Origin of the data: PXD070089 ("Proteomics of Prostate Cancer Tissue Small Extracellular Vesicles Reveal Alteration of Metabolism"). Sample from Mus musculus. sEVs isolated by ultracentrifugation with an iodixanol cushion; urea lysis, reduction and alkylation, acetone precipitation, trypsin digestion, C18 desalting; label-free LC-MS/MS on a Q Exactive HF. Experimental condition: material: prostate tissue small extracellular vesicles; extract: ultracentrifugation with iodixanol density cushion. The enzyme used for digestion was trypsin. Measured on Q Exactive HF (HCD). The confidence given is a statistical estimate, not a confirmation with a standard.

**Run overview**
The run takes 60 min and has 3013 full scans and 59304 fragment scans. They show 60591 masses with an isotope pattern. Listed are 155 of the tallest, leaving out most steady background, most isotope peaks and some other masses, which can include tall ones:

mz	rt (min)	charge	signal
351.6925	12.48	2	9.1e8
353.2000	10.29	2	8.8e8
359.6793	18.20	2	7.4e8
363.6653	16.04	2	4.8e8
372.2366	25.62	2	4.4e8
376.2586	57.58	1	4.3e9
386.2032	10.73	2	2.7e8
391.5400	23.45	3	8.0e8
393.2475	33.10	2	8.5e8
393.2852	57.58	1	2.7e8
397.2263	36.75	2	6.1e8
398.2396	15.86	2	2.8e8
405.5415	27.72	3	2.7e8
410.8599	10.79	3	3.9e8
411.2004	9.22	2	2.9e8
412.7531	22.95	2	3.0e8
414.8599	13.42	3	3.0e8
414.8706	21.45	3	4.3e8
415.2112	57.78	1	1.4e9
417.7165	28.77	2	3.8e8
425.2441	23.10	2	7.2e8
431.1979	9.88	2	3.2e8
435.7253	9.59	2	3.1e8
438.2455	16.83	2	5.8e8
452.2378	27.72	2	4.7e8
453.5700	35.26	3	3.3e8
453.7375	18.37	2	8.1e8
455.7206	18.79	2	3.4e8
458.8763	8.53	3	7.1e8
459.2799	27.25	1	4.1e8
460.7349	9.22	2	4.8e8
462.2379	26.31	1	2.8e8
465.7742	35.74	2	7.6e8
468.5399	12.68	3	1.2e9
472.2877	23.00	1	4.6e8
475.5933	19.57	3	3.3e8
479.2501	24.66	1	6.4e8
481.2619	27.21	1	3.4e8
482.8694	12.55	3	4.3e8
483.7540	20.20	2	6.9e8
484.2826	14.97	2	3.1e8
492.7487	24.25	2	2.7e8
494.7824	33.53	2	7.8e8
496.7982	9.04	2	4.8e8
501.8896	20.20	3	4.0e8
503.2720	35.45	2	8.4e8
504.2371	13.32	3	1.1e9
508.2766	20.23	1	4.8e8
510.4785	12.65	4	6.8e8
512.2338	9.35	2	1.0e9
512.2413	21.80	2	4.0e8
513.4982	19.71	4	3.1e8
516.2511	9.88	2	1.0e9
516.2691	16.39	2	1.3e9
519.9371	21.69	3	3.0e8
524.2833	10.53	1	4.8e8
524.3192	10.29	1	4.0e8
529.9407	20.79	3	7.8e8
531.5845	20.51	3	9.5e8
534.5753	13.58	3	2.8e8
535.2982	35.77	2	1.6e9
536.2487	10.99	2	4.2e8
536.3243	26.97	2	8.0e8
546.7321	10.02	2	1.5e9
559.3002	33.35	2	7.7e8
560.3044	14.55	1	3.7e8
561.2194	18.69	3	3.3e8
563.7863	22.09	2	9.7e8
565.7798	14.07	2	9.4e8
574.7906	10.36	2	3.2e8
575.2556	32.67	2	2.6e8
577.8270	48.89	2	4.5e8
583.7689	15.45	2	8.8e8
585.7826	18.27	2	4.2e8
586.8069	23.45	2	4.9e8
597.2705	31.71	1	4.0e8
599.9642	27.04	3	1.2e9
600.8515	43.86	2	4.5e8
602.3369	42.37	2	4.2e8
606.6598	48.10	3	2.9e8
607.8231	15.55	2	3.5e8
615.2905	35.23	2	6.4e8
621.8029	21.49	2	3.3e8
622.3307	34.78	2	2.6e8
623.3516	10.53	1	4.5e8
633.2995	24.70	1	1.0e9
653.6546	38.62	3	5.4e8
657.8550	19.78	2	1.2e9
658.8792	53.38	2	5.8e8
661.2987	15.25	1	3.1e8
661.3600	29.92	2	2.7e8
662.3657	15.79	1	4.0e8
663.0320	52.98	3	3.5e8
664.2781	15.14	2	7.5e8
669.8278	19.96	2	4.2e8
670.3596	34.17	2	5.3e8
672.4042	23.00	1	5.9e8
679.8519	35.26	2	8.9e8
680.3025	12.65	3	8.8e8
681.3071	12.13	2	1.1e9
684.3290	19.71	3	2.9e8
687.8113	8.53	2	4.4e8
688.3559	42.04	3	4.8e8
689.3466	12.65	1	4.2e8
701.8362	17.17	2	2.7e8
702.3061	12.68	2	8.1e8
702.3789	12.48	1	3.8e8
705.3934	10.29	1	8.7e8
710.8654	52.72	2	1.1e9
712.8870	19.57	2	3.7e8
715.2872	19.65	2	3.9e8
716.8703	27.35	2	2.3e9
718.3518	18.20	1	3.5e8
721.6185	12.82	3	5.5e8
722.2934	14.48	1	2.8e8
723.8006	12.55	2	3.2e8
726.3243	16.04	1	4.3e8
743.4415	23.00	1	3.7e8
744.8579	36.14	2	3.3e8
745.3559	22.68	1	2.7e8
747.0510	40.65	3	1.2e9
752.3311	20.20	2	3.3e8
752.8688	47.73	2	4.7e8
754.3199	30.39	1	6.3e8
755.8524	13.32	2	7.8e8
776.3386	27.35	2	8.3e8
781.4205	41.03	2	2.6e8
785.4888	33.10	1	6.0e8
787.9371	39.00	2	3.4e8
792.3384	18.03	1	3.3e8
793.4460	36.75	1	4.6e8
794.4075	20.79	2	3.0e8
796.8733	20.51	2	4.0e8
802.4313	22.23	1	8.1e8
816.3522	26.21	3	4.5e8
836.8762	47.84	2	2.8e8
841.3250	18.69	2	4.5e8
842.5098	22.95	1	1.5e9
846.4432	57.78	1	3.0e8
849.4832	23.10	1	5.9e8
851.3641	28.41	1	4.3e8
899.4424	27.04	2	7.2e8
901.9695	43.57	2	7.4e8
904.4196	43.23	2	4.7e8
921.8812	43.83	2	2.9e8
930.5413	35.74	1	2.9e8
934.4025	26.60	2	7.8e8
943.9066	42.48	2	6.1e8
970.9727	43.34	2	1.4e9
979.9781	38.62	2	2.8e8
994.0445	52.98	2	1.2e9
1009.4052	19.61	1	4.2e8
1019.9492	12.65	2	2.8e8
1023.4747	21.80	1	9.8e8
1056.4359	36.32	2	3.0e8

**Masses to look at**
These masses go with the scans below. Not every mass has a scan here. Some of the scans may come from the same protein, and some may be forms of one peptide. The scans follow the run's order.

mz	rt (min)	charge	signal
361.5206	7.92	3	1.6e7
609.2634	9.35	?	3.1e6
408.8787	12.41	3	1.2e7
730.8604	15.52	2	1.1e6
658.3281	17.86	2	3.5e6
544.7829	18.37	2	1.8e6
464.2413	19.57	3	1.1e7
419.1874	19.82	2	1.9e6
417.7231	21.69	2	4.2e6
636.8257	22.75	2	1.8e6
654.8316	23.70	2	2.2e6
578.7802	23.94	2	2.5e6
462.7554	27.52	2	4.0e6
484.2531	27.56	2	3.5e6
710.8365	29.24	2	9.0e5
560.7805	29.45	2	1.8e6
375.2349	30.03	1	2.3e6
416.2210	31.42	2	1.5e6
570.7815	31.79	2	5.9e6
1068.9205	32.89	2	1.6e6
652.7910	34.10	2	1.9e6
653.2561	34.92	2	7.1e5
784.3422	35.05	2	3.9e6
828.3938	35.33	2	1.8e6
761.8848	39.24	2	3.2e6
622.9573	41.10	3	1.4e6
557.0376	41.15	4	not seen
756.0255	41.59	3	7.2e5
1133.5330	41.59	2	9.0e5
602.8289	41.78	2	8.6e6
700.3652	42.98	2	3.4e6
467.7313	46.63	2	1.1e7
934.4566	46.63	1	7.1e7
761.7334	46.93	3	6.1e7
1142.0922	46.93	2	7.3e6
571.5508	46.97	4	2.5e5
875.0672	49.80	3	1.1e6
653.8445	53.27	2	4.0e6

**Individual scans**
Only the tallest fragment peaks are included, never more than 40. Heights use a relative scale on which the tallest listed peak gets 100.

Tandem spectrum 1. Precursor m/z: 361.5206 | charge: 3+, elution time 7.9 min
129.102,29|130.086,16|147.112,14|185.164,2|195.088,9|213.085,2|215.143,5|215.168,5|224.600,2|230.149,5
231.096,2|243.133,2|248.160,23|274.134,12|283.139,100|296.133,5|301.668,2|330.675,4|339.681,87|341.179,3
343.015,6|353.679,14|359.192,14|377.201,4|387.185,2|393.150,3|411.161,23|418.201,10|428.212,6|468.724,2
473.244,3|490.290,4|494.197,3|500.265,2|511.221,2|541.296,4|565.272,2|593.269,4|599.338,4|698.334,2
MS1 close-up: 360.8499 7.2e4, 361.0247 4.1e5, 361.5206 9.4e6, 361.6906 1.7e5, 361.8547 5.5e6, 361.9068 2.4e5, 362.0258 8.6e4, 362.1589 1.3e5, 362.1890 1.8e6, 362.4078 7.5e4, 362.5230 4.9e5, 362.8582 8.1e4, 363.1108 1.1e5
Ranking: {"HLEGQLEEK": "65%"}
Source protein: Liprin-alpha-2 (Ppfia2, Q8BSS9), if the peptide is right
Fragment matches: 129.102: y1-H2O | 130.086: y1-NH3 | 147.112: y1 | 243.133: int LE | 274.134: b5-H2O 2+ | 283.139: b5 2+ | 330.675: b6-H2O 2+ | 339.681: b6 2+ | 387.185: y3-H2O | 428.212: int LEGQ | 468.724: b8 2+ | 473.244: y8 2+ | 500.265: y4-H2O | 565.272: b5

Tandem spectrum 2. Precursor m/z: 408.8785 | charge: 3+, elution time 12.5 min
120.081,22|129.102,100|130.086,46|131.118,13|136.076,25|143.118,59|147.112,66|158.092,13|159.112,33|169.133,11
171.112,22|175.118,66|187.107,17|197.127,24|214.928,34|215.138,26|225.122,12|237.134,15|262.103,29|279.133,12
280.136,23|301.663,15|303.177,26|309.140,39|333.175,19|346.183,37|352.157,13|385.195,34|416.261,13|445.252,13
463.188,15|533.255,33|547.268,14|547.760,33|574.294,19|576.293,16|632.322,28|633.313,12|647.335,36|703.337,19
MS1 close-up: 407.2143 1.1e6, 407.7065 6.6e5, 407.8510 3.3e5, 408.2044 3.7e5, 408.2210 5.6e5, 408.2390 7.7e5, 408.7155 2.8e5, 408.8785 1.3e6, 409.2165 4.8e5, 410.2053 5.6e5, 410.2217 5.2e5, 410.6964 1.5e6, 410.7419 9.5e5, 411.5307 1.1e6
Ranking: {"LQDVHVAEGEK": "99%"}
Source protein: Myosin light chain kinase, smooth muscle (Mylk, Q6PDN3)
Fragment matches: 129.102: y1-H2O | 130.086: y1-NH3 | 147.112: y1 | 225.122: b2-NH3 | 333.175: y3 | 385.195: y7 2+ | 533.255: y5 | 547.268: y10-H2O 2+ | 547.760: y10-NH3 2+ | 632.322: y6

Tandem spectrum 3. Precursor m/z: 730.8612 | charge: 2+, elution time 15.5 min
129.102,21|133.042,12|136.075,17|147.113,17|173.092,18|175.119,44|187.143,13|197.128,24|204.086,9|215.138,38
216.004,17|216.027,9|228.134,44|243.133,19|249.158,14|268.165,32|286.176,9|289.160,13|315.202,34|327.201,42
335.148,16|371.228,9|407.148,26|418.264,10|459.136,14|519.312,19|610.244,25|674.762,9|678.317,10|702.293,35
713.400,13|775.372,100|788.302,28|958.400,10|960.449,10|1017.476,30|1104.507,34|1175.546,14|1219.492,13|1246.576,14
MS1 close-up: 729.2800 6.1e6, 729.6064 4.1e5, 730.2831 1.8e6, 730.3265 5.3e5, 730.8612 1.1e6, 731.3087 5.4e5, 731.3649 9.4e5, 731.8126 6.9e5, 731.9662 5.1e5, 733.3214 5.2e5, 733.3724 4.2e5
Ranking: {"ITAASGGQPPNYER": "99%"}
Source protein: Interferon-induced transmembrane protein 3 (Ifitm3, Q9CQW9)
Fragment matches: 136.075: imm(Y) | 173.092: int TA | 175.119: y1 | 187.143: a2 | 197.128: b2-H2O | 215.138: b2 | 268.165: b3-H2O | 286.176: b3 | 678.317: y5 | 775.372: y6 | 960.449: y8 | 1017.476: y9 | 1104.507: y10 | 1175.546: y11 | 1246.576: y12

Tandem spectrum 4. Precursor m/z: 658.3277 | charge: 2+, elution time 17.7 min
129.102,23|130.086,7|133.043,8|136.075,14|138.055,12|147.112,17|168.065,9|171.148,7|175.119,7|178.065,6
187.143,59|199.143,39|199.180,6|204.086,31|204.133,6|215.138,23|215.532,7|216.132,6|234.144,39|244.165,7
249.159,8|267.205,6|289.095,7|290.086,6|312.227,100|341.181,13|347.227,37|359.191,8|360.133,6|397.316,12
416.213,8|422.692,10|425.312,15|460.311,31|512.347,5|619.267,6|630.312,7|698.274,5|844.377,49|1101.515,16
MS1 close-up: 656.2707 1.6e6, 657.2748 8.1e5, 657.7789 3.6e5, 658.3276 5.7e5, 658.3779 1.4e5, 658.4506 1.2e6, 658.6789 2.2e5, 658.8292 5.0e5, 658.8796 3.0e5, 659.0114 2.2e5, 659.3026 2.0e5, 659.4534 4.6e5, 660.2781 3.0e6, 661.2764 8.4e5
Ranking: {"TLSGLPQNNEDK": "90%"}
Source protein: TRPM8 channel-associated factor 3 (Tcaf3, Q6QR59)
Fragment matches: 129.102: y1-H2O | 130.086: y1-NH3 | 147.112: y1 | 187.143: a2 | 215.138: b2 | 341.181: b4-H2O | 359.191: b4 | 422.692: y7 2+ | 619.267: y5 | 698.274: int PQNNED | 844.377: y7 | 1101.515: y10

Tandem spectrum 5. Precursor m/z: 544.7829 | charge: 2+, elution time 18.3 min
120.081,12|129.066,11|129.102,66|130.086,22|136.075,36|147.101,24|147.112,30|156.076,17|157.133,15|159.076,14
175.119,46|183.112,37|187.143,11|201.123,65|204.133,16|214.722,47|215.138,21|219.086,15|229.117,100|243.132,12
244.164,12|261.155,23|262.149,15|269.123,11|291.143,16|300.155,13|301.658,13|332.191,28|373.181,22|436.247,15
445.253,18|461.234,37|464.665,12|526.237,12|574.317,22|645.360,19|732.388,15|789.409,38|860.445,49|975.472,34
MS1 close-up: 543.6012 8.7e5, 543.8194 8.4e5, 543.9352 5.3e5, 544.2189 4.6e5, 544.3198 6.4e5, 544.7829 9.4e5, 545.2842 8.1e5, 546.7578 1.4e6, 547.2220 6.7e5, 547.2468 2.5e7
Ranking: {"LDAGSAIEANK": "99%"}
Source protein: Isoform 2 of Sarcalumenin (Srl, Q7TQ48-1)
Fragment matches: 129.066: int AG | 129.102: y1-H2O | 130.086: y1-NH3 | 147.112: y1 | 159.076: int SA | 201.123: a2 | 215.138: int IE-CO | 229.117: b2 | 243.132: int IE | 261.155: y2 | 300.155: b3 | 332.191: y3 | 461.234: y4 | 574.317: y5 | 645.360: y6 | 732.388: y7 | 789.409: y8 | 860.445: y9 | 975.472: y10

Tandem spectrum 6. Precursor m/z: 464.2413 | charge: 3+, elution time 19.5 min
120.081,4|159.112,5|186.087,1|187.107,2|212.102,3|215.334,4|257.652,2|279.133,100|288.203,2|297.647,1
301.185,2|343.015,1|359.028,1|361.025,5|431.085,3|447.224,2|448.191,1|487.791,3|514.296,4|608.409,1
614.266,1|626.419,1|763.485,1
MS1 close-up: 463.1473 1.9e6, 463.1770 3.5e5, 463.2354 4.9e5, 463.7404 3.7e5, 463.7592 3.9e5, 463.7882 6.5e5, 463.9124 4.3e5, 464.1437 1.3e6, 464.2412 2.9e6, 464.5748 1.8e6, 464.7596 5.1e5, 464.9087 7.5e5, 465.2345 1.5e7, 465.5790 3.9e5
Ranking: {"EQAHPSLNPELR": "60%"}
Source protein: TRPM8 channel-associated factor 3 (Tcaf3, Q6QR59), if the peptide is right
Fragment matches: 257.652: y4 2+ | 288.203: y2 | 448.191: b4-H2O | 514.296: y4

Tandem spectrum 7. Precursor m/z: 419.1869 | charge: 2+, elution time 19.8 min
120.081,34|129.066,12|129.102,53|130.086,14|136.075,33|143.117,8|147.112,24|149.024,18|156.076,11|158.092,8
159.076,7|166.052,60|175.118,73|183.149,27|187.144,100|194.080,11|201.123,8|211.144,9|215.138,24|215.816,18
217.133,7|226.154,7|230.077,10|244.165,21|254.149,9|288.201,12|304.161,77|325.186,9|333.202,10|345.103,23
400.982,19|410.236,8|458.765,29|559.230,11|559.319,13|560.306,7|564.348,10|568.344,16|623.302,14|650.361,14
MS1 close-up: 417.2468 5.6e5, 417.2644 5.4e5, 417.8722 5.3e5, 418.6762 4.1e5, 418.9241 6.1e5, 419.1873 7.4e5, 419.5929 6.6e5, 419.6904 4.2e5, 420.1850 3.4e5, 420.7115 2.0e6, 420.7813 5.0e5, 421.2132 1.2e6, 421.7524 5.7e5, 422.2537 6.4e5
Ranking: {"TLDNDIM[Oxidation]": "40%"}
Source protein: Trypsin (P00761, Sus scrofa), a common contaminant, if the peptide is right
Fragment matches: 166.052: y1 | 187.144: a2 | 215.138: b2 | 345.103: int DND | 559.230: b5

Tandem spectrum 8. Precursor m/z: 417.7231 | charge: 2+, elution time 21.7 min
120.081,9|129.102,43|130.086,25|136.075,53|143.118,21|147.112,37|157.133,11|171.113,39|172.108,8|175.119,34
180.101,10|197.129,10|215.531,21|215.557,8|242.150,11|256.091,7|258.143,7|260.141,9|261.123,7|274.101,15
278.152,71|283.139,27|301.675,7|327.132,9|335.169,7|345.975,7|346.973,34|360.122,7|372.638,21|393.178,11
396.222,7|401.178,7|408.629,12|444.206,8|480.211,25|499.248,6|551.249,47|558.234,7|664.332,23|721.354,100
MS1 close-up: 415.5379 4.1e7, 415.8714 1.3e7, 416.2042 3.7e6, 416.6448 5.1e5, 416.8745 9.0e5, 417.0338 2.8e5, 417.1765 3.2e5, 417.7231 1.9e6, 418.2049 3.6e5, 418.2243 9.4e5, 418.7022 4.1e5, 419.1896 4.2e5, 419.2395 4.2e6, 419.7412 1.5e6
Ranking: {"IGLASDMK": "99%"}
Source protein: TRPM8 channel-associated factor 3 (Tcaf3, Q6QR59)
Fragment matches: 129.102: y1-H2O | 130.086: y1-NH3 | 143.118: a2 | 147.112: y1 | 171.113: b2 | 242.150: int GLA | 256.091: int ASD-H2O | 260.141: y2-H2O | 261.123: y2-NH3 | 274.101: int ASD | 278.152: y2 | 393.178: y3 | 480.211: y4 | 551.249: y5 | 664.332: y6 | 721.354: y7

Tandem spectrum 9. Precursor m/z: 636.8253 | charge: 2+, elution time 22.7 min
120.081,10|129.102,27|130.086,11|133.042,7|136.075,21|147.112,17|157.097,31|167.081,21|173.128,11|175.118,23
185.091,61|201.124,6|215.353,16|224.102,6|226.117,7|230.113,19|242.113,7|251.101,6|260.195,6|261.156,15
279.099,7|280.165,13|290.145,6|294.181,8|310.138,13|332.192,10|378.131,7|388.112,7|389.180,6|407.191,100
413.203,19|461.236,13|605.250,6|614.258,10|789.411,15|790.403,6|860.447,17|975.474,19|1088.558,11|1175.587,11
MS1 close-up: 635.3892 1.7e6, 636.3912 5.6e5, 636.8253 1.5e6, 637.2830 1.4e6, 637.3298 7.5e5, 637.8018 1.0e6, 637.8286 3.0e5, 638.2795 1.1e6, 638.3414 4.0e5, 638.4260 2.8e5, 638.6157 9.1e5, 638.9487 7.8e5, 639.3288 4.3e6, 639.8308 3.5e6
Against scan 5, this peptide measures about 184.08 Da heavier. The peaks in common include scan 5's y1, y2, y3, y4, y8, y9 and y10. Shifted by that mass: scan 5's b2 to 413.203 (b4 here).
Ranking: {"PSLDAGSAIEANK": "99%"}
Source protein: Isoform 2 of Sarcalumenin (Srl, Q7TQ48-1)
Fragment matches: 129.102: y1-H2O | 130.086: y1-NH3 | 147.112: y1 | 157.097: a2 | 167.081: b2-H2O | 173.128: int SL-CO | 185.091: b2 | 201.124: int SL | 261.156: y2 | 280.165: b3-H2O | 332.192: y3 | 413.203: b4 | 461.236: y4 | 789.411: y8 | 860.447: y9 | 975.474: y10 | 1088.558: y11 | 1175.587: y12

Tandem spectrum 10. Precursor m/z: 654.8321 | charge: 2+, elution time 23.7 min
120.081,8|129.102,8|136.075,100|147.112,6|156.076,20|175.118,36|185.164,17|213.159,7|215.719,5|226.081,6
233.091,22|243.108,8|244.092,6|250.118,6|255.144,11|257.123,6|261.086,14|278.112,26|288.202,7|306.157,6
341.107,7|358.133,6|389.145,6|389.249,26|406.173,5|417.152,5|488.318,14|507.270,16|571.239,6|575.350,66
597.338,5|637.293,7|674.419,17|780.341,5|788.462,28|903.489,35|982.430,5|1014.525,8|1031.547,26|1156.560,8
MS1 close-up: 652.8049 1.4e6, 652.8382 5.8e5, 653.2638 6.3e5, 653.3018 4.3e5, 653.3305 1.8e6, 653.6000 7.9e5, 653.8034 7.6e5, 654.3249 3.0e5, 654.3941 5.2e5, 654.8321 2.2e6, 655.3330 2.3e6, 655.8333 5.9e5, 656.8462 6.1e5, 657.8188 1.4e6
Ranking: {"YNQDNVSVTIR": "99%"}
Source protein: TRPM8 channel-associated factor 3 (Tcaf3, Q6QR59)
Fragment matches: 136.075: imm(Y) | 175.118: y1 | 243.108: int NQ | 244.092: int QD | 250.118: a2 | 261.086: b2-NH3 | 278.112: b2 | 288.202: y2 | 358.133: int NQD | 389.145: b3-NH3 | 389.249: y3 | 406.173: b3 | 488.318: y4 | 507.270: y9-H2O 2+ | 575.350: y5 | 674.419: y6 | 788.462: y7 | 903.489: y8 | 1014.525: y9-NH3 | 1031.547: y9

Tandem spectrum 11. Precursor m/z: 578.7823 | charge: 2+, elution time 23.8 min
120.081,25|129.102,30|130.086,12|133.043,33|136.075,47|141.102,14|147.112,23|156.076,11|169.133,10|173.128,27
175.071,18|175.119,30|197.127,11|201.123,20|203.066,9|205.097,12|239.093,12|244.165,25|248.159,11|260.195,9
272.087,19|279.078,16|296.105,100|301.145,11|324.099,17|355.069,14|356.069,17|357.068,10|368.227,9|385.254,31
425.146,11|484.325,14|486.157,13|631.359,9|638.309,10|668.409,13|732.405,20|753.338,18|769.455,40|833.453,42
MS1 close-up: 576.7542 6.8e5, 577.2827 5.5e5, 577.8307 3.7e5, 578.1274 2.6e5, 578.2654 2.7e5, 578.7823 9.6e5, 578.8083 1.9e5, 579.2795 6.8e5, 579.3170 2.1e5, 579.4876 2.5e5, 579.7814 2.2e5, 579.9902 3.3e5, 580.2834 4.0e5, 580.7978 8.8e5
Ranking: {"C[Carbamidomethyl]YTTM[Oxidation]VPLR": "90%"}
Source protein: Immunoglobulin J chain (Jchain, P01592)
Fragment matches: 133.043: a1 | 136.075: imm(Y) | 169.133: int VP-CO | 175.119: y1 | 197.127: int VP | 296.105: a2 | 324.099: b2 | 368.227: y3-NH3 | 385.254: y3 | 425.146: b3 | 484.325: y4 | 631.359: y5 | 668.409: y6-CH4SO | 732.405: y6 | 769.455: y7-CH4SO | 833.453: y7

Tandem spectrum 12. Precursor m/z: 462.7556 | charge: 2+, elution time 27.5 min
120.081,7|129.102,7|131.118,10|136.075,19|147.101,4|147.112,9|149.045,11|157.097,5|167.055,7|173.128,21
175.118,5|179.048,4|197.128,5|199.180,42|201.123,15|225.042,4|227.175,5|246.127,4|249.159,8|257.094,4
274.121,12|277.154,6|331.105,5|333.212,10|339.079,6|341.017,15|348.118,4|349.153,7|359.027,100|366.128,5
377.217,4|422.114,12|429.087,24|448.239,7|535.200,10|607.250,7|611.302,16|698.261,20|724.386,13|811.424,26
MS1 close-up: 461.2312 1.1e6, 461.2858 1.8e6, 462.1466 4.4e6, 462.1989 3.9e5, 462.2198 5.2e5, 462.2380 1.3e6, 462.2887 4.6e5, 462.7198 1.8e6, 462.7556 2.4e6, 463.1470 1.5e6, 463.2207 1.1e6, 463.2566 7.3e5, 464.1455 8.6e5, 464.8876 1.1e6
Ranking: {"ISIYDSVK": "99%"}
Source protein: TRPM8 channel-associated factor 3 (Tcaf3, Q6QR59)
Fragment matches: 129.102: y1-H2O | 136.075: imm(Y) | 147.112: y1 | 173.128: a2 | 201.123: b2 | 333.212: y3 | 348.118: int YDS-H2O | 366.128: int YDS | 448.239: y4 | 611.302: y5 | 724.386: y6 | 811.424: y7

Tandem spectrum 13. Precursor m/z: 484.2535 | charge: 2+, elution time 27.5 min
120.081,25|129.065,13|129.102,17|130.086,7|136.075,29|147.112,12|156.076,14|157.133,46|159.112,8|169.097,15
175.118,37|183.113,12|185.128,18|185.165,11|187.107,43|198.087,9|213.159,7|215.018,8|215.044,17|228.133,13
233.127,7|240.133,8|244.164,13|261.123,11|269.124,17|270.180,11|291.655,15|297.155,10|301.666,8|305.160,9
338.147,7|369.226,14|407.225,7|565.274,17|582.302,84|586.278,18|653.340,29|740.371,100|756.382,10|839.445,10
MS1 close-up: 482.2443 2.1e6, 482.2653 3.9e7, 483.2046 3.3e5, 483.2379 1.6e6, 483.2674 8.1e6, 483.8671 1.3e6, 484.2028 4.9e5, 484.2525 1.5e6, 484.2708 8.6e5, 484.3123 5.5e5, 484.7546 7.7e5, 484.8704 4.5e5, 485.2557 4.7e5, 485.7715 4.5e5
Ranking: {"GAVSAPYFR": "99%"}
Source protein: TRPM8 channel-associated factor 3 (Tcaf3, Q6QR59)
Fragment matches: 120.081: imm(F) | 129.065: b2 | 136.075: imm(Y) | 159.112: int VS-CO | 169.097: int AP | 175.118: y1 | 187.107: int VS | 228.133: b3 | 233.127: int PY-CO | 261.123: int PY | 291.655: y4 2+ | 297.155: b4-H2O | 305.160: y2-NH3 | 565.274: y4-NH3 | 582.302: y4 | 653.340: y5 | 740.371: y6 | 839.445: y7

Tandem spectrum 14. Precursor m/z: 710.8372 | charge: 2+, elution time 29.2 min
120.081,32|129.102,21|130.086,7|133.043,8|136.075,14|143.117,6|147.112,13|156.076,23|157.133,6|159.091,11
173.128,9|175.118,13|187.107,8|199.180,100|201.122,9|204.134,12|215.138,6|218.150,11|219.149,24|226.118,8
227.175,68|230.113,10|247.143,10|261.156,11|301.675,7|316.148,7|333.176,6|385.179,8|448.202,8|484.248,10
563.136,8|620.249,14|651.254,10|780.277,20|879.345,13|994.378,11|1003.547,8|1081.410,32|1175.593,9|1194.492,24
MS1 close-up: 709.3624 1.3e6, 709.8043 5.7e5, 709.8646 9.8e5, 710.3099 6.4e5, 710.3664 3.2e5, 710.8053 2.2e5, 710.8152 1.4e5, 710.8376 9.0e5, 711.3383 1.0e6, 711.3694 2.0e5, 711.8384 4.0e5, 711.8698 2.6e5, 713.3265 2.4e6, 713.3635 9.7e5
Ranking: {"LIISDVC[Carbamidomethyl]GDDDAK": "99%"}
Source protein: Myosin light chain kinase, smooth muscle (Mylk, Q6PDN3)
Fragment matches: 129.102: y1-H2O | 130.086: y1-NH3 | 133.043: imm(C(cam)) | 147.112: y1 | 199.180: a2 | 201.122: y2-NH3 | 218.150: y2 | 227.175: b2 | 316.148: y3-NH3 | 333.176: y3 | 448.202: y4 | 620.249: y6 | 780.277: y7 | 879.345: y8 | 994.378: y9 | 1081.410: y10 | 1194.492: y11

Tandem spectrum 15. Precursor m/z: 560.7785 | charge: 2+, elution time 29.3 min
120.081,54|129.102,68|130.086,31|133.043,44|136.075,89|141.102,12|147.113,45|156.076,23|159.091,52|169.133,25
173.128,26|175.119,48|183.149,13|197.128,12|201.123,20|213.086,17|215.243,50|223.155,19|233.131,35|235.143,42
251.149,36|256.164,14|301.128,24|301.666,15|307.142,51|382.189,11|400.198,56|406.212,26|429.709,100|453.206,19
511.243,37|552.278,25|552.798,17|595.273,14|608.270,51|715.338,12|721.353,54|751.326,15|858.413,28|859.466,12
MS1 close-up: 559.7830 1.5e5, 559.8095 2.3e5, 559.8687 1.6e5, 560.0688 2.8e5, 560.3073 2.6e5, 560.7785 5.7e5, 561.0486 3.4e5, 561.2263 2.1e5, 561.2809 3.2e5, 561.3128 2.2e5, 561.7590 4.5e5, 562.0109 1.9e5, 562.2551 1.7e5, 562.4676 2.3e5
Ranking: {"VYHLSDVC[Carbamidomethyl]K": "99%"}
Source protein: Immunoglobulin J chain (Jchain, P01592)
Fragment matches: 129.102: y1-H2O | 130.086: y1-NH3 | 133.043: imm(C(cam)) | 136.075: imm(Y) | 147.113: y1 | 173.128: int LS-CO | 201.123: int LS | 223.155: int HL-CO | 235.143: a2 | 251.149: int HL | 301.128: int YH | 307.142: y2 | 382.189: b3-H2O | 400.198: b3 | 406.212: y3 | 429.709: y7 2+ | 453.206: int HLSD | 511.243: y8 2+ | 608.270: y5 | 715.338: b6 | 721.353: y6 | 858.413: y7

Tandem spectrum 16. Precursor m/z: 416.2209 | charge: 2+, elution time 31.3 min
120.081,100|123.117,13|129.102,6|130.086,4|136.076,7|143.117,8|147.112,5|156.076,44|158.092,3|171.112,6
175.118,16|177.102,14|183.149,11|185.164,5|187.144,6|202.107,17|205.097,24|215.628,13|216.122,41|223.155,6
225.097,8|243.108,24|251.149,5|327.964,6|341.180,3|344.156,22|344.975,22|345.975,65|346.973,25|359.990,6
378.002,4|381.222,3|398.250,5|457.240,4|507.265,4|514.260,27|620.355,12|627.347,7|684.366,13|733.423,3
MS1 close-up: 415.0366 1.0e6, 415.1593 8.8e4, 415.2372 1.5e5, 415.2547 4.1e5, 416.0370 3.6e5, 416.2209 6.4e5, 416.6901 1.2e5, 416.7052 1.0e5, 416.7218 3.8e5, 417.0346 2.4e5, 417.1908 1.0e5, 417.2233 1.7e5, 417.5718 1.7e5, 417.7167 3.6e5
Ranking: {"FGLGITSH": "99%"}
Source protein: TRPM8 channel-associated factor 3 (Tcaf3, Q6QR59)
Fragment matches: 120.081: imm(F) | 143.117: int GL-CO | 156.076: y1 | 171.112: int GL | 177.102: a2 | 205.097: b2 | 225.097: y2-H2O | 243.108: y2 | 344.156: y3 | 457.240: y4 | 514.260: y5 | 627.347: y6 | 684.366: y7

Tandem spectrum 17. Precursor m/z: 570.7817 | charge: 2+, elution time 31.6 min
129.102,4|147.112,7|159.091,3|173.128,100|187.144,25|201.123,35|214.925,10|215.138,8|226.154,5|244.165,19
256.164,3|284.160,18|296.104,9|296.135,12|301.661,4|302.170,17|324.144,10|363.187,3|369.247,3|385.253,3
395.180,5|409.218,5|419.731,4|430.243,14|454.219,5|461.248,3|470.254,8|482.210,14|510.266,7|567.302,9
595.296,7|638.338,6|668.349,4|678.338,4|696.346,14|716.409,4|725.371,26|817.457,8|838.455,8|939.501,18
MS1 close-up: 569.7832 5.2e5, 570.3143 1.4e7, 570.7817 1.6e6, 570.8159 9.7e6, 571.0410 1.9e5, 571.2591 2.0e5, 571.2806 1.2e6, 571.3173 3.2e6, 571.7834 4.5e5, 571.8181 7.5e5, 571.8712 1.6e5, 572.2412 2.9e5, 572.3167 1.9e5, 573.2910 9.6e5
Relative to scan 11, this peptide measures about 16.00 Da lighter. Recurring here: that scan's y3. Shifted by that mass: scan 11's y6 to 716.409, y7 to 817.457.
Ranking: {"C[Carbamidomethyl]YTTMVPLR": "90%"}
Source protein: Immunoglobulin J chain (Jchain, P01592)
Fragment matches: 296.104: a2 | 385.253: y3 | 716.409: y6 | 817.457: y7

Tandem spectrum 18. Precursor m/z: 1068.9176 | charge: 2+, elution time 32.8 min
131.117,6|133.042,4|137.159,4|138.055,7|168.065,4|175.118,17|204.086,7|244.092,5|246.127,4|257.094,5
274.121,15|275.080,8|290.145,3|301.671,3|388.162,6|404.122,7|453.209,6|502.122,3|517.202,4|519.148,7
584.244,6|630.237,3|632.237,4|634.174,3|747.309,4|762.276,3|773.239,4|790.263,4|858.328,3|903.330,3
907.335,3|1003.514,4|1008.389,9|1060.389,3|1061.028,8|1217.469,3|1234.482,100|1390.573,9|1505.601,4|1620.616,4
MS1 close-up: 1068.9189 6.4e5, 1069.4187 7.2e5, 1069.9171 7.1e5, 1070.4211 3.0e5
Ranking: {"IC[Carbamidomethyl]NEDDGVPETC[Carbamidomethyl]YMYDR": "99%"}
Source protein: Immunoglobulin J chain (Jchain, P01592)
Fragment matches: 133.042: imm(C(cam)) | 175.118: y1 | 244.092: int NE | 246.127: a2 | 274.121: b2 | 275.080: int C[Carbamidomethyl]N | 290.145: y2 | 388.162: b3 | 404.122: int C[Carbamidomethyl]NE | 453.209: y3 | 517.202: b4 | 519.148: int C[Carbamidomethyl]NED | 584.244: y4 | 632.237: b5 | 747.309: y5 | 907.335: y6 | 1008.389: y7 | 1217.469: y9-NH3 | 1234.482: y9 | 1390.573: y11 | 1505.601: y12 | 1620.616: y13

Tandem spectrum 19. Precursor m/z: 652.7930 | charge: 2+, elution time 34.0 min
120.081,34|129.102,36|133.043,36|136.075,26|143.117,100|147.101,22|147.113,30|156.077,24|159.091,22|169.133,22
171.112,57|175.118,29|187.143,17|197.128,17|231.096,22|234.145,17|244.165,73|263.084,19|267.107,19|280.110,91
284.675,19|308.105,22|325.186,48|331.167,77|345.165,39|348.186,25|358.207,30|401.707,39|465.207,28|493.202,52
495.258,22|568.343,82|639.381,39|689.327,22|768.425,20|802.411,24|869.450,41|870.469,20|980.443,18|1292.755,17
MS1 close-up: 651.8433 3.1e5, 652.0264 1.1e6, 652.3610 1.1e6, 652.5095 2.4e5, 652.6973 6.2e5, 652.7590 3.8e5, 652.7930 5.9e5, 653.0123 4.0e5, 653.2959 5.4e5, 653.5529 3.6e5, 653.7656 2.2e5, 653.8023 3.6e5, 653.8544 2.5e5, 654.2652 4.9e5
Ranking: {"C[Carbamidomethyl]FQC[Carbamidomethyl]TLFNSK": "99%"}
Source protein: Prostate and testis expressed 9 (Pate9, Q3UW02)
Fragment matches: 120.081: imm(F) | 129.102: y1-H2O | 133.043: a1 | 147.113: y1 | 234.145: y2 | 280.110: a2 | 308.105: b2 | 348.186: y3 | 495.258: y4 | 980.443: y8-NH3

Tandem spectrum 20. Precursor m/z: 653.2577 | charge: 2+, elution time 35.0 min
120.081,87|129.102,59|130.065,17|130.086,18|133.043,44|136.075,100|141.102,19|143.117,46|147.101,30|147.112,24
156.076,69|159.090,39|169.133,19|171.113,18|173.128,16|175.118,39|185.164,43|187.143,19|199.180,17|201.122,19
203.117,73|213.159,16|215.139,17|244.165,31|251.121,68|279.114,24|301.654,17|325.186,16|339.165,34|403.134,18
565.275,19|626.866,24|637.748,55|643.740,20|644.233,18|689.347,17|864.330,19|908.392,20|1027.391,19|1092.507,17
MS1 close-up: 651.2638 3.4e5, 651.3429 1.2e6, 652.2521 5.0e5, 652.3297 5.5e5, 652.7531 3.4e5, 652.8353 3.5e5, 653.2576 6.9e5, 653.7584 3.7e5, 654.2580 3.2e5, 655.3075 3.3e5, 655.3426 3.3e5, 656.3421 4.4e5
Ranking: {"FMYGFQEC[Carbamidomethyl]SH": "60%"}
Source protein: Prostate and testis expressed 9 (Pate9, Q3UW02), if the peptide is right
Fragment matches: 120.081: imm(F) | 133.043: imm(C(cam)) | 136.075: imm(Y) | 156.076: y1 | 251.121: a2 | 279.114: b2 | 403.134: y3 | 864.330: y7 | 1027.391: y8

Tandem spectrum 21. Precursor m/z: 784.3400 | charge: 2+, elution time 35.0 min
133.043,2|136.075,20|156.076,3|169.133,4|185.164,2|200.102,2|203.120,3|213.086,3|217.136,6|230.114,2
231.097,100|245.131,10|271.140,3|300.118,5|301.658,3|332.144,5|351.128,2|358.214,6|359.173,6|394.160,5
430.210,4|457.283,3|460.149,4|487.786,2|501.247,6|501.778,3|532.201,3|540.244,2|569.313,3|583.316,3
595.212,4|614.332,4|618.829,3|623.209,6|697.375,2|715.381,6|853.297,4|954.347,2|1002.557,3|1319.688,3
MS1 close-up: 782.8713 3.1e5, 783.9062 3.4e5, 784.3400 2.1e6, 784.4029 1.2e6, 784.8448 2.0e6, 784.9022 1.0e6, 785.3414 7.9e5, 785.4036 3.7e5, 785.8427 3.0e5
Ranking: {"MVQAALTPDSC[Carbamidomethyl]YPD": "90%"}
Source protein: Immunoglobulin J chain (Jchain, P01592)
Fragment matches: 133.043: imm(C(cam)) | 136.075: imm(Y) | 200.102: int QA | 203.120: a2 | 213.086: y2-H2O | 231.097: y2 | 271.140: int QAA | 300.118: int PDS | 359.173: b3 | 394.160: y3 | 430.210: b4 | 460.149: int PDSC[Carbamidomethyl] | 501.247: b5 | 614.332: b6 | 623.209: y5-H2O | 697.375: b7-H2O | 715.381: b7 | 853.297: y7 | 954.347: y8

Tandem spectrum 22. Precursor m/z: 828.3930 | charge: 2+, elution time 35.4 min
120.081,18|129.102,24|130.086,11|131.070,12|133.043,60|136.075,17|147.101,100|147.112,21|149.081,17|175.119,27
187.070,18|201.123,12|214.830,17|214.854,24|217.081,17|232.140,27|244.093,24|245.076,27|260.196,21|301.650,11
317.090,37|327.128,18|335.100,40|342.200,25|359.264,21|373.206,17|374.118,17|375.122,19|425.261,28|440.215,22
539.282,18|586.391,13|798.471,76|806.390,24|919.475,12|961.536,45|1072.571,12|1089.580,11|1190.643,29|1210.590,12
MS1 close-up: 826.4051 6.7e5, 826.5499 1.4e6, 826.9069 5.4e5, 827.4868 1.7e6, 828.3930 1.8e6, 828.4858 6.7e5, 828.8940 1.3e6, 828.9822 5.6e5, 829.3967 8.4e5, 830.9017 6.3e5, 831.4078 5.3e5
Ranking: {"SSC[Carbamidomethyl]MTQYPDNIVLK": "99%"}
Source protein: TRPM8 channel-associated factor 3 (Tcaf3, Q6QR59)
Fragment matches: 129.102: y1-H2O | 130.086: y1-NH3 | 133.043: imm(C(cam)) | 136.075: imm(Y) | 147.112: y1 | 260.196: y2 | 317.090: b3-H2O | 327.128: int PDN | 335.100: b3 | 359.264: y3 | 440.215: int PDNI | 539.282: int PDNIV | 586.391: y5 | 798.471: y7 | 961.536: y8 | 1072.571: y9-NH3 | 1190.643: y10

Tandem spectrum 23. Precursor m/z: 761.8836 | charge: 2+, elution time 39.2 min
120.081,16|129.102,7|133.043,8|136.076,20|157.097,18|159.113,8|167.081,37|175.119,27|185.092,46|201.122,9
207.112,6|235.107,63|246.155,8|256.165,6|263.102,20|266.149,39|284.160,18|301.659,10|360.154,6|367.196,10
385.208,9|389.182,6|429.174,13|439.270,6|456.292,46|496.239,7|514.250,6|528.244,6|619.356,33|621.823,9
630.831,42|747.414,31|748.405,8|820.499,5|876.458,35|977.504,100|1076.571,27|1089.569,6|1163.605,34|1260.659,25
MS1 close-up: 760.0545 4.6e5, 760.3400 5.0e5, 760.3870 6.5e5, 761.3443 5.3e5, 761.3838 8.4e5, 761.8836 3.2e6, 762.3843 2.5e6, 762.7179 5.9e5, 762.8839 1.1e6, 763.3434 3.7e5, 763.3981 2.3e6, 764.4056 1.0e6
Ranking: {"DFPSVTEQYPIAR": "99%"}
Source protein: TRPM8 channel-associated factor 3 (Tcaf3, Q6QR59)
Fragment matches: 120.081: imm(F) | 136.076: imm(Y) | 157.097: int PS-CO | 167.081: int PS-H2O | 175.119: y1 | 185.092: int PS | 201.122: int VT | 235.107: a2 | 246.155: y2 | 263.102: b2 | 266.149: int PSV-H2O | 284.160: int PSV | 360.154: b3 | 385.208: int PSVT | 389.182: int QYP | 429.174: b4-H2O | 439.270: y4-NH3 | 456.292: y4 | 514.250: int PSVTE | 528.244: b5-H2O | 619.356: y5 | 621.823: y11-H2O 2+ | 630.831: y11 2+ | 747.414: y6 | 876.458: y7 | 977.504: y8 | 1076.571: y9 | 1163.605: y10 | 1260.659: y11

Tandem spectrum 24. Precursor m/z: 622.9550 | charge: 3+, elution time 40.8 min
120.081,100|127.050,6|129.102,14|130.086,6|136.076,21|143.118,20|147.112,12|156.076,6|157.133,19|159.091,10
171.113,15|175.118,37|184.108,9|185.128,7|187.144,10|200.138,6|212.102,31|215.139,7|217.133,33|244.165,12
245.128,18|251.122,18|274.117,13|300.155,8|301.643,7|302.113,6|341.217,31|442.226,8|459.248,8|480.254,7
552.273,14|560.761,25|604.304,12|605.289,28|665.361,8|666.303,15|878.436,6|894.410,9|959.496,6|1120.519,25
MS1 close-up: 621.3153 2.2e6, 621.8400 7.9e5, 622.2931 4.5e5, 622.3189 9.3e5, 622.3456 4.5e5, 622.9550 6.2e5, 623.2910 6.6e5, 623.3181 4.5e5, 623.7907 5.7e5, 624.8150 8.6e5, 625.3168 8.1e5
Ranking: {"GSFPFPNPEGTNYHFR": "90%"}
Source protein: TRPM8 channel-associated factor 3 (Tcaf3, Q6QR59)
Fragment matches: 120.081: imm(F) | 127.050: b2-H2O | 136.076: imm(Y) | 175.118: y1 | 184.108: int PN-CO | 212.102: int PN | 217.133: int FP-CO | 245.128: int FP | 274.117: b3-H2O | 442.226: y3-NH3 | 459.248: y3 | 560.761: y9 2+ | 605.289: y4-NH3 | 666.303: y11 2+ | 894.410: y7 | 1120.519: y9

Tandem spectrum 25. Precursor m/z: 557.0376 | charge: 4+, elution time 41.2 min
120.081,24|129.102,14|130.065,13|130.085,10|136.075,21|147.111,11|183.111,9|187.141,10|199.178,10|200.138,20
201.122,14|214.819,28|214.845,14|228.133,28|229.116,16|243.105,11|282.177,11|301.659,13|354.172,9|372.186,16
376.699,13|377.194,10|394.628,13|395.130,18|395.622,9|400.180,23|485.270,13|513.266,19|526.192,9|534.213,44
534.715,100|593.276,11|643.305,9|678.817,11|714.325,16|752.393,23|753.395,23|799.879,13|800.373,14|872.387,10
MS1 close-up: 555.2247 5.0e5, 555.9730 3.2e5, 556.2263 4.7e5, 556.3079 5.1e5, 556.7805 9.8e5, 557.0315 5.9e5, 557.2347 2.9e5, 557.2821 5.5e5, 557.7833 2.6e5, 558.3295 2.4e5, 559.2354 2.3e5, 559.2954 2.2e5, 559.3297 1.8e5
Ranking: {"N[Deamidated]GGGLLIGGQALNWAAHHGHDK via the M+1 peak": "55%", "NGGGLLIGGQALNWAAHHGHDK via the M+2 peak": "25%"}
Source protein: TRPM8 channel-associated factor 3 (Tcaf3, Q6QR59), if the peptide is right
Fragment matches, assuming the first: 129.102: y1-H2O | 130.085: y1-NH3 | 147.111: y1 | 372.186: a5 | 400.180: b5 | 485.270: a6 | 513.266: b6 | 593.276: y5 | 643.305: y11 2+ | 678.817: y12 2+ | 799.879: y15 2+ | 800.373: y15 2+ iso1

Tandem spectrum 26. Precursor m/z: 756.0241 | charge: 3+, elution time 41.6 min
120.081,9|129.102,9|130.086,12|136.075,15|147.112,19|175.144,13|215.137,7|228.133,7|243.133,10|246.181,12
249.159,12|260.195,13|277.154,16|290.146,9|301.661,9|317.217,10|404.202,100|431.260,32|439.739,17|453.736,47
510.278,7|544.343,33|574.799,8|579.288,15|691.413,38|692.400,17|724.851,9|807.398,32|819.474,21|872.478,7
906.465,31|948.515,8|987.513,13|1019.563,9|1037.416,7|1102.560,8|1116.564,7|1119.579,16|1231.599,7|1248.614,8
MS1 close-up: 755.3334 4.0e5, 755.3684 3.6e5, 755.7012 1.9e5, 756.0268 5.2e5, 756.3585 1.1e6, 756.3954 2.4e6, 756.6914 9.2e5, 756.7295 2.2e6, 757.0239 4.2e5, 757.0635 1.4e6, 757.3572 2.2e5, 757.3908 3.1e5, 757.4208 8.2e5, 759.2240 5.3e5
Ranking: {"LYVQC[Carbamidomethyl]EDELEDDQQQLLK": "90%"}
Source protein: TRPM8 channel-associated factor 3 (Tcaf3, Q6QR59)
Fragment matches: 129.102: y1-H2O | 130.086: y1-NH3 | 136.075: imm(Y) | 147.112: y1 | 249.159: a2 | 260.195: y2 | 277.154: b2 | 872.478: y7 | 987.513: y8 | 1037.416: b8 | 1116.564: y9

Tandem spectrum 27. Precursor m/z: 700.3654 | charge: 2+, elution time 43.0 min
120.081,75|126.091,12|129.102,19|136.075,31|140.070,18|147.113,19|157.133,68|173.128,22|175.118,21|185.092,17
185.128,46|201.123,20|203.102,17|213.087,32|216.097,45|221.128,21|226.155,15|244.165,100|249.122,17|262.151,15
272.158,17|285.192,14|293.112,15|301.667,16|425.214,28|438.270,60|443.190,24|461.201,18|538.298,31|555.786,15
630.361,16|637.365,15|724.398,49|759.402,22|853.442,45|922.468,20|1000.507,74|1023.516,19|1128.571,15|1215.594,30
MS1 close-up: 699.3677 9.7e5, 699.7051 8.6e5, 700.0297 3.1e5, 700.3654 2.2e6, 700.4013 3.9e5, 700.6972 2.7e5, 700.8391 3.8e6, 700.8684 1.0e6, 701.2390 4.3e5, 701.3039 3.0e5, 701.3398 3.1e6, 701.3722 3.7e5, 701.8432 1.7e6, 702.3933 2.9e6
Ranking: {"ALSQFESVIYSR": "99%"}
Source protein: TRPM8 channel-associated factor 3 (Tcaf3, Q6QR59)
Fragment matches: 120.081: imm(F) | 136.075: imm(Y) | 157.133: a2 | 173.128: int LS-CO | 175.118: y1 | 185.128: b2 | 201.123: int LS | 216.097: int SQ | 244.165: a3 | 262.151: y2 | 272.158: b3 | 425.214: y3 | 538.298: y4 | 555.786: y9-H2O 2+ | 637.365: y5 | 724.398: y6 | 853.442: y7 | 1000.507: y8 | 1128.571: y9 | 1215.594: y10

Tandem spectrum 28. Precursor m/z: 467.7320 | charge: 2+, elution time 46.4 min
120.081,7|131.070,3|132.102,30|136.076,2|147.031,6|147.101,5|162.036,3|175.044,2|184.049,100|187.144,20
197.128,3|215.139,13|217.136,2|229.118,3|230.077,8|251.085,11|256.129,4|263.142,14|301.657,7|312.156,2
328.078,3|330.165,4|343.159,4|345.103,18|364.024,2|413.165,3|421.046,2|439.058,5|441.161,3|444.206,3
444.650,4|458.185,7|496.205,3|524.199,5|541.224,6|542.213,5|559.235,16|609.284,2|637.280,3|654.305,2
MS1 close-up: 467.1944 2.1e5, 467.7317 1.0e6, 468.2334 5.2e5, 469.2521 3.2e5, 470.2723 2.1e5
Ranking: {"TLDNDIML": "99%"}
Source protein: Trypsin (P00761, Sus scrofa), a common contaminant
Fragment matches: 132.102: y1 | 187.144: a2 | 197.128: b2-H2O | 215.139: b2 | 263.142: y2 | 312.156: b3-H2O | 330.165: b3 | 343.159: int LDN | 345.103: int DND | 444.206: b4 | 458.185: int LDND | 541.224: b5-H2O | 542.213: b5-NH3 | 559.235: b5 | 654.305: b6-H2O

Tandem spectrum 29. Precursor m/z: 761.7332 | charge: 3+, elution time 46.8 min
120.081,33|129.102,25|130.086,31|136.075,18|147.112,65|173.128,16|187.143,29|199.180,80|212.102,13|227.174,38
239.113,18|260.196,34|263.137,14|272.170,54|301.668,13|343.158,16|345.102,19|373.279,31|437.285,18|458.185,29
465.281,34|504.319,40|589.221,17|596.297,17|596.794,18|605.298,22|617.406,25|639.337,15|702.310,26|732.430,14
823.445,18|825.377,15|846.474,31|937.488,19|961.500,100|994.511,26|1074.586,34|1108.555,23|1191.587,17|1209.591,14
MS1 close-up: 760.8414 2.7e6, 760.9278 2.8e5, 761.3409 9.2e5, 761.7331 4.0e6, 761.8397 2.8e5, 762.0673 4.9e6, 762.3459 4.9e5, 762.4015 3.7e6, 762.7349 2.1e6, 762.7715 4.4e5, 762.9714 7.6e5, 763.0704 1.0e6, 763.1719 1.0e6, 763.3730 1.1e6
Ranking: {"IITHPNFNGNTLDNDIMLIK": "99%"}
Source protein: Trypsin (P00761, Sus scrofa), a common contaminant
Fragment matches: 120.081: imm(F) | 129.102: y1-H2O | 130.086: y1-NH3 | 147.112: y1 | 187.143: y3 2+ | 199.180: a2 | 212.102: int PN | 227.174: b2 | 239.113: int TH | 260.196: y2 | 343.158: int LDN | 345.102: int DND | 373.279: y3 | 437.285: a4 | 458.185: int LDND | 465.281: b4 | 504.319: y4 | 596.297: b11-H2O 2+ | 596.794: b11-NH3 2+ | 605.298: b11 2+ | 617.406: y5 | 732.430: y6 | 823.445: b7 | 825.377: b15-NH3 2+ | 846.474: y7 | 937.488: b8 | 961.500: y8 | 994.511: b9 | 1074.586: y9 | 1108.555: b10 | 1191.587: b11-H2O | 1209.591: b11

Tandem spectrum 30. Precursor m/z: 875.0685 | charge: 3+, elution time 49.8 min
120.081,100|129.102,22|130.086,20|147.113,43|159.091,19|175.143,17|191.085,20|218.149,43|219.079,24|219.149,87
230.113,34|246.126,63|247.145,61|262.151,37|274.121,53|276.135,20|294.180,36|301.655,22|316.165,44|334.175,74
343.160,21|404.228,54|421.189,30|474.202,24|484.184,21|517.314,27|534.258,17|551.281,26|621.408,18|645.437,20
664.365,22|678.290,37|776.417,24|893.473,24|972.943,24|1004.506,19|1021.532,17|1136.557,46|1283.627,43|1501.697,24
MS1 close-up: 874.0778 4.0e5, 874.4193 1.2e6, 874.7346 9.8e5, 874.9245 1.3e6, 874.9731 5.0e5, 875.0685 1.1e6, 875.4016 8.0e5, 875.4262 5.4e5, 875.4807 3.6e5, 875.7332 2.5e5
Ranking: {"C[Carbamidomethyl]LFQEPPC[Carbamidomethyl]ETQNNEVC[Carbamidomethyl]VLWAK via the M+1 peak": "90%"}
Source protein: Prostate and testis expressed 9 (Pate9, Q3UW02)
Fragment matches: 120.081: imm(F) | 129.102: y1-H2O | 130.086: y1-NH3 | 147.113: y1 | 159.091: imm(W) | 218.149: y2 | 230.113: int TQ | 246.126: a2 | 274.121: b2 | 276.135: int FQ | 343.160: int NEV | 404.228: y3 | 421.189: b3 | 484.184: int EPPC[Carbamidomethyl] | 517.314: y4 | 678.290: b5 | 776.417: y6 | 972.943: y16 2+

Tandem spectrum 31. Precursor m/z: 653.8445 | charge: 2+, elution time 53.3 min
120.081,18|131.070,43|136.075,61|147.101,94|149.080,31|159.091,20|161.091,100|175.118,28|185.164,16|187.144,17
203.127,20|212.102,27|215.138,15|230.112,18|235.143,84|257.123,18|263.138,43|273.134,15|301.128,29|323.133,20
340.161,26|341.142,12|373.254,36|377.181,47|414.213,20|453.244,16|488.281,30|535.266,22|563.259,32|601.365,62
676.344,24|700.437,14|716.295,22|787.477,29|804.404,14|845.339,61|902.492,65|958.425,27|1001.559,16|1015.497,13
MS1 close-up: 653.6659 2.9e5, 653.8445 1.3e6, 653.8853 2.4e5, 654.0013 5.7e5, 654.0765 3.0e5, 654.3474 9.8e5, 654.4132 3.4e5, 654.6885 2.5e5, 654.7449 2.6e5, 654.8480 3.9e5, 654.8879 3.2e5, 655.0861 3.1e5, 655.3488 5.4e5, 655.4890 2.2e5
Ranking: {"YVNWIQQTIAA": "99%"}
Source protein: Trypsin (P00761, Sus scrofa), a common contaminant
Fragment matches: 136.075: imm(Y) | 159.091: imm(W) | 161.091: y2 | 235.143: a2 | 263.138: b2 | 377.181: b3 | 414.213: int NWI | 535.266: a4 | 563.259: b4 | 676.344: b5 | 804.404: b6 | 1015.497: b8-H2O

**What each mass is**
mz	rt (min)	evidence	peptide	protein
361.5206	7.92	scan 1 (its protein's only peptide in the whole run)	HLEGQLEEK (uncertain)	Ppfia2, if the peptide is right (rests on one peptide)
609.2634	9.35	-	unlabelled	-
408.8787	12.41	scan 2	LQDVHVAEGEK	Mylk
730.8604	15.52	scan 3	ITAASGGQPPNYER	Ifitm3
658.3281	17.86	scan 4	TLSGLPQNNEDK	Tcaf3
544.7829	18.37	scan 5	LDAGSAIEANK	Srl
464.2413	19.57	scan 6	EQAHPSLNPELR (uncertain)	Tcaf3, if the peptide is right
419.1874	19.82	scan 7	TLDNDIM[Oxidation] (only a guess)	Trypsin (P00761) of Sus scrofa, a contaminant, if the peptide is right
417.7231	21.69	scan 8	IGLASDMK	Tcaf3
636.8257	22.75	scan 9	PSLDAGSAIEANK	Srl
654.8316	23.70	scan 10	YNQDNVSVTIR	Tcaf3
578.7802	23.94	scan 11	C[Carbamidomethyl]YTTM[Oxidation]VPLR	Jchain
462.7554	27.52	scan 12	ISIYDSVK	Tcaf3
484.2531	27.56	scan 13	GAVSAPYFR	Tcaf3
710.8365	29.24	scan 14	LIISDVC[Carbamidomethyl]GDDDAK	Mylk
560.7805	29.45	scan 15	VYHLSDVC[Carbamidomethyl]K	Jchain
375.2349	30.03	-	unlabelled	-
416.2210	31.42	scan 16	FGLGITSH	Tcaf3
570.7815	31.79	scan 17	C[Carbamidomethyl]YTTMVPLR	Jchain
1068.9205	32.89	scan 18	IC[Carbamidomethyl]NEDDGVPETC[Carbamidomethyl]YMYDR	Jchain
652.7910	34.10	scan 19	C[Carbamidomethyl]FQC[Carbamidomethyl]TLFNSK	Pate9
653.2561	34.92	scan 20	FMYGFQEC[Carbamidomethyl]SH (uncertain)	Pate9, if the peptide is right
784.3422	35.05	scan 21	MVQAALTPDSC[Carbamidomethyl]YPD	Jchain
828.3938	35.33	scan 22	SSC[Carbamidomethyl]MTQYPDNIVLK	Tcaf3
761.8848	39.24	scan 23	DFPSVTEQYPIAR	Tcaf3
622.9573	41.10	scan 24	GSFPFPNPEGTNYHFR	Tcaf3
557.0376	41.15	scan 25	N[Deamidated]GGGLLIGGQALNWAAHHGHDK via the M+1 peak (uncertain)	Tcaf3, if the peptide is right
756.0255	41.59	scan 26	LYVQC[Carbamidomethyl]EDELEDDQQQLLK	Tcaf3
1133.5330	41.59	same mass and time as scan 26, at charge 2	LYVQC[Carbamidomethyl]EDELEDDQQQLLK	Tcaf3
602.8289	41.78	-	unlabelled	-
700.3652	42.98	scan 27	ALSQFESVIYSR	Tcaf3
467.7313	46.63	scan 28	TLDNDIML	Trypsin (P00761) of Sus scrofa, a contaminant
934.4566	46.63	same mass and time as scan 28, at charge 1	TLDNDIML	Trypsin (P00761) of Sus scrofa, a contaminant
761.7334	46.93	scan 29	IITHPNFNGNTLDNDIMLIK	Trypsin (P00761) of Sus scrofa, a contaminant
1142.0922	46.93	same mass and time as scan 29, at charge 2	IITHPNFNGNTLDNDIMLIK	Trypsin (P00761) of Sus scrofa, a contaminant
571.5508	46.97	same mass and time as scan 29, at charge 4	IITHPNFNGNTLDNDIMLIK	Trypsin (P00761) of Sus scrofa, a contaminant
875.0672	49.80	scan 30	C[Carbamidomethyl]LFQEPPC[Carbamidomethyl]ETQNNEVC[Carbamidomethyl]VLWAK via the M+1 peak	Pate9
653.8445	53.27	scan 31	YVNWIQQTIAA	Trypsin (P00761) of Sus scrofa, a contaminant

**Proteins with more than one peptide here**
- Scans 2 and 14: 2 peptides of Myosin light chain kinase, smooth muscle (Mylk, Q6PDN3). These scans cover residues 1126-1136 and 1889-1901 of its 1941 residues.
- Scans 4, 8, 10, 12, 13, 16, 22, 23, 24, 26 and 27: 11 peptides of TRPM8 channel-associated factor 3 (Tcaf3, Q6QR59). These scans cover residues 205-222, 301-308, 373-386, 388-395, 400-415, 417-428, 455-462, 473-485, 613-632 and 845-856 of its 914 residues. Scans 6 and 25 may belong here too.
- Scans 5 and 9: 2 peptides of Isoform 2 of Sarcalumenin (Srl, Q7TQ48-1). These scans cover residues 316-328 of its 910 residues.
- Scans 11, 15, 17, 18 and 21: 4 peptides of Immunoglobulin J chain (Jchain, P01592). These scans cover residues 83-91, 112-128, 131-139 and 146-159 of its 159 residues.
- Scans 19 and 30: 2 peptides of Prostate and testis expressed 9 (Pate9, Q3UW02). These scans cover residues 26-35 and 38-58 of its 101 residues. Scan 20 may belong here too.
- Scans 28, 29 and 31: 3 peptides of Trypsin (P00761, Sus scrofa), a common contaminant. These scans cover residues 78-97 and 220-230 of its 231 residues. Scan 7 may belong here too.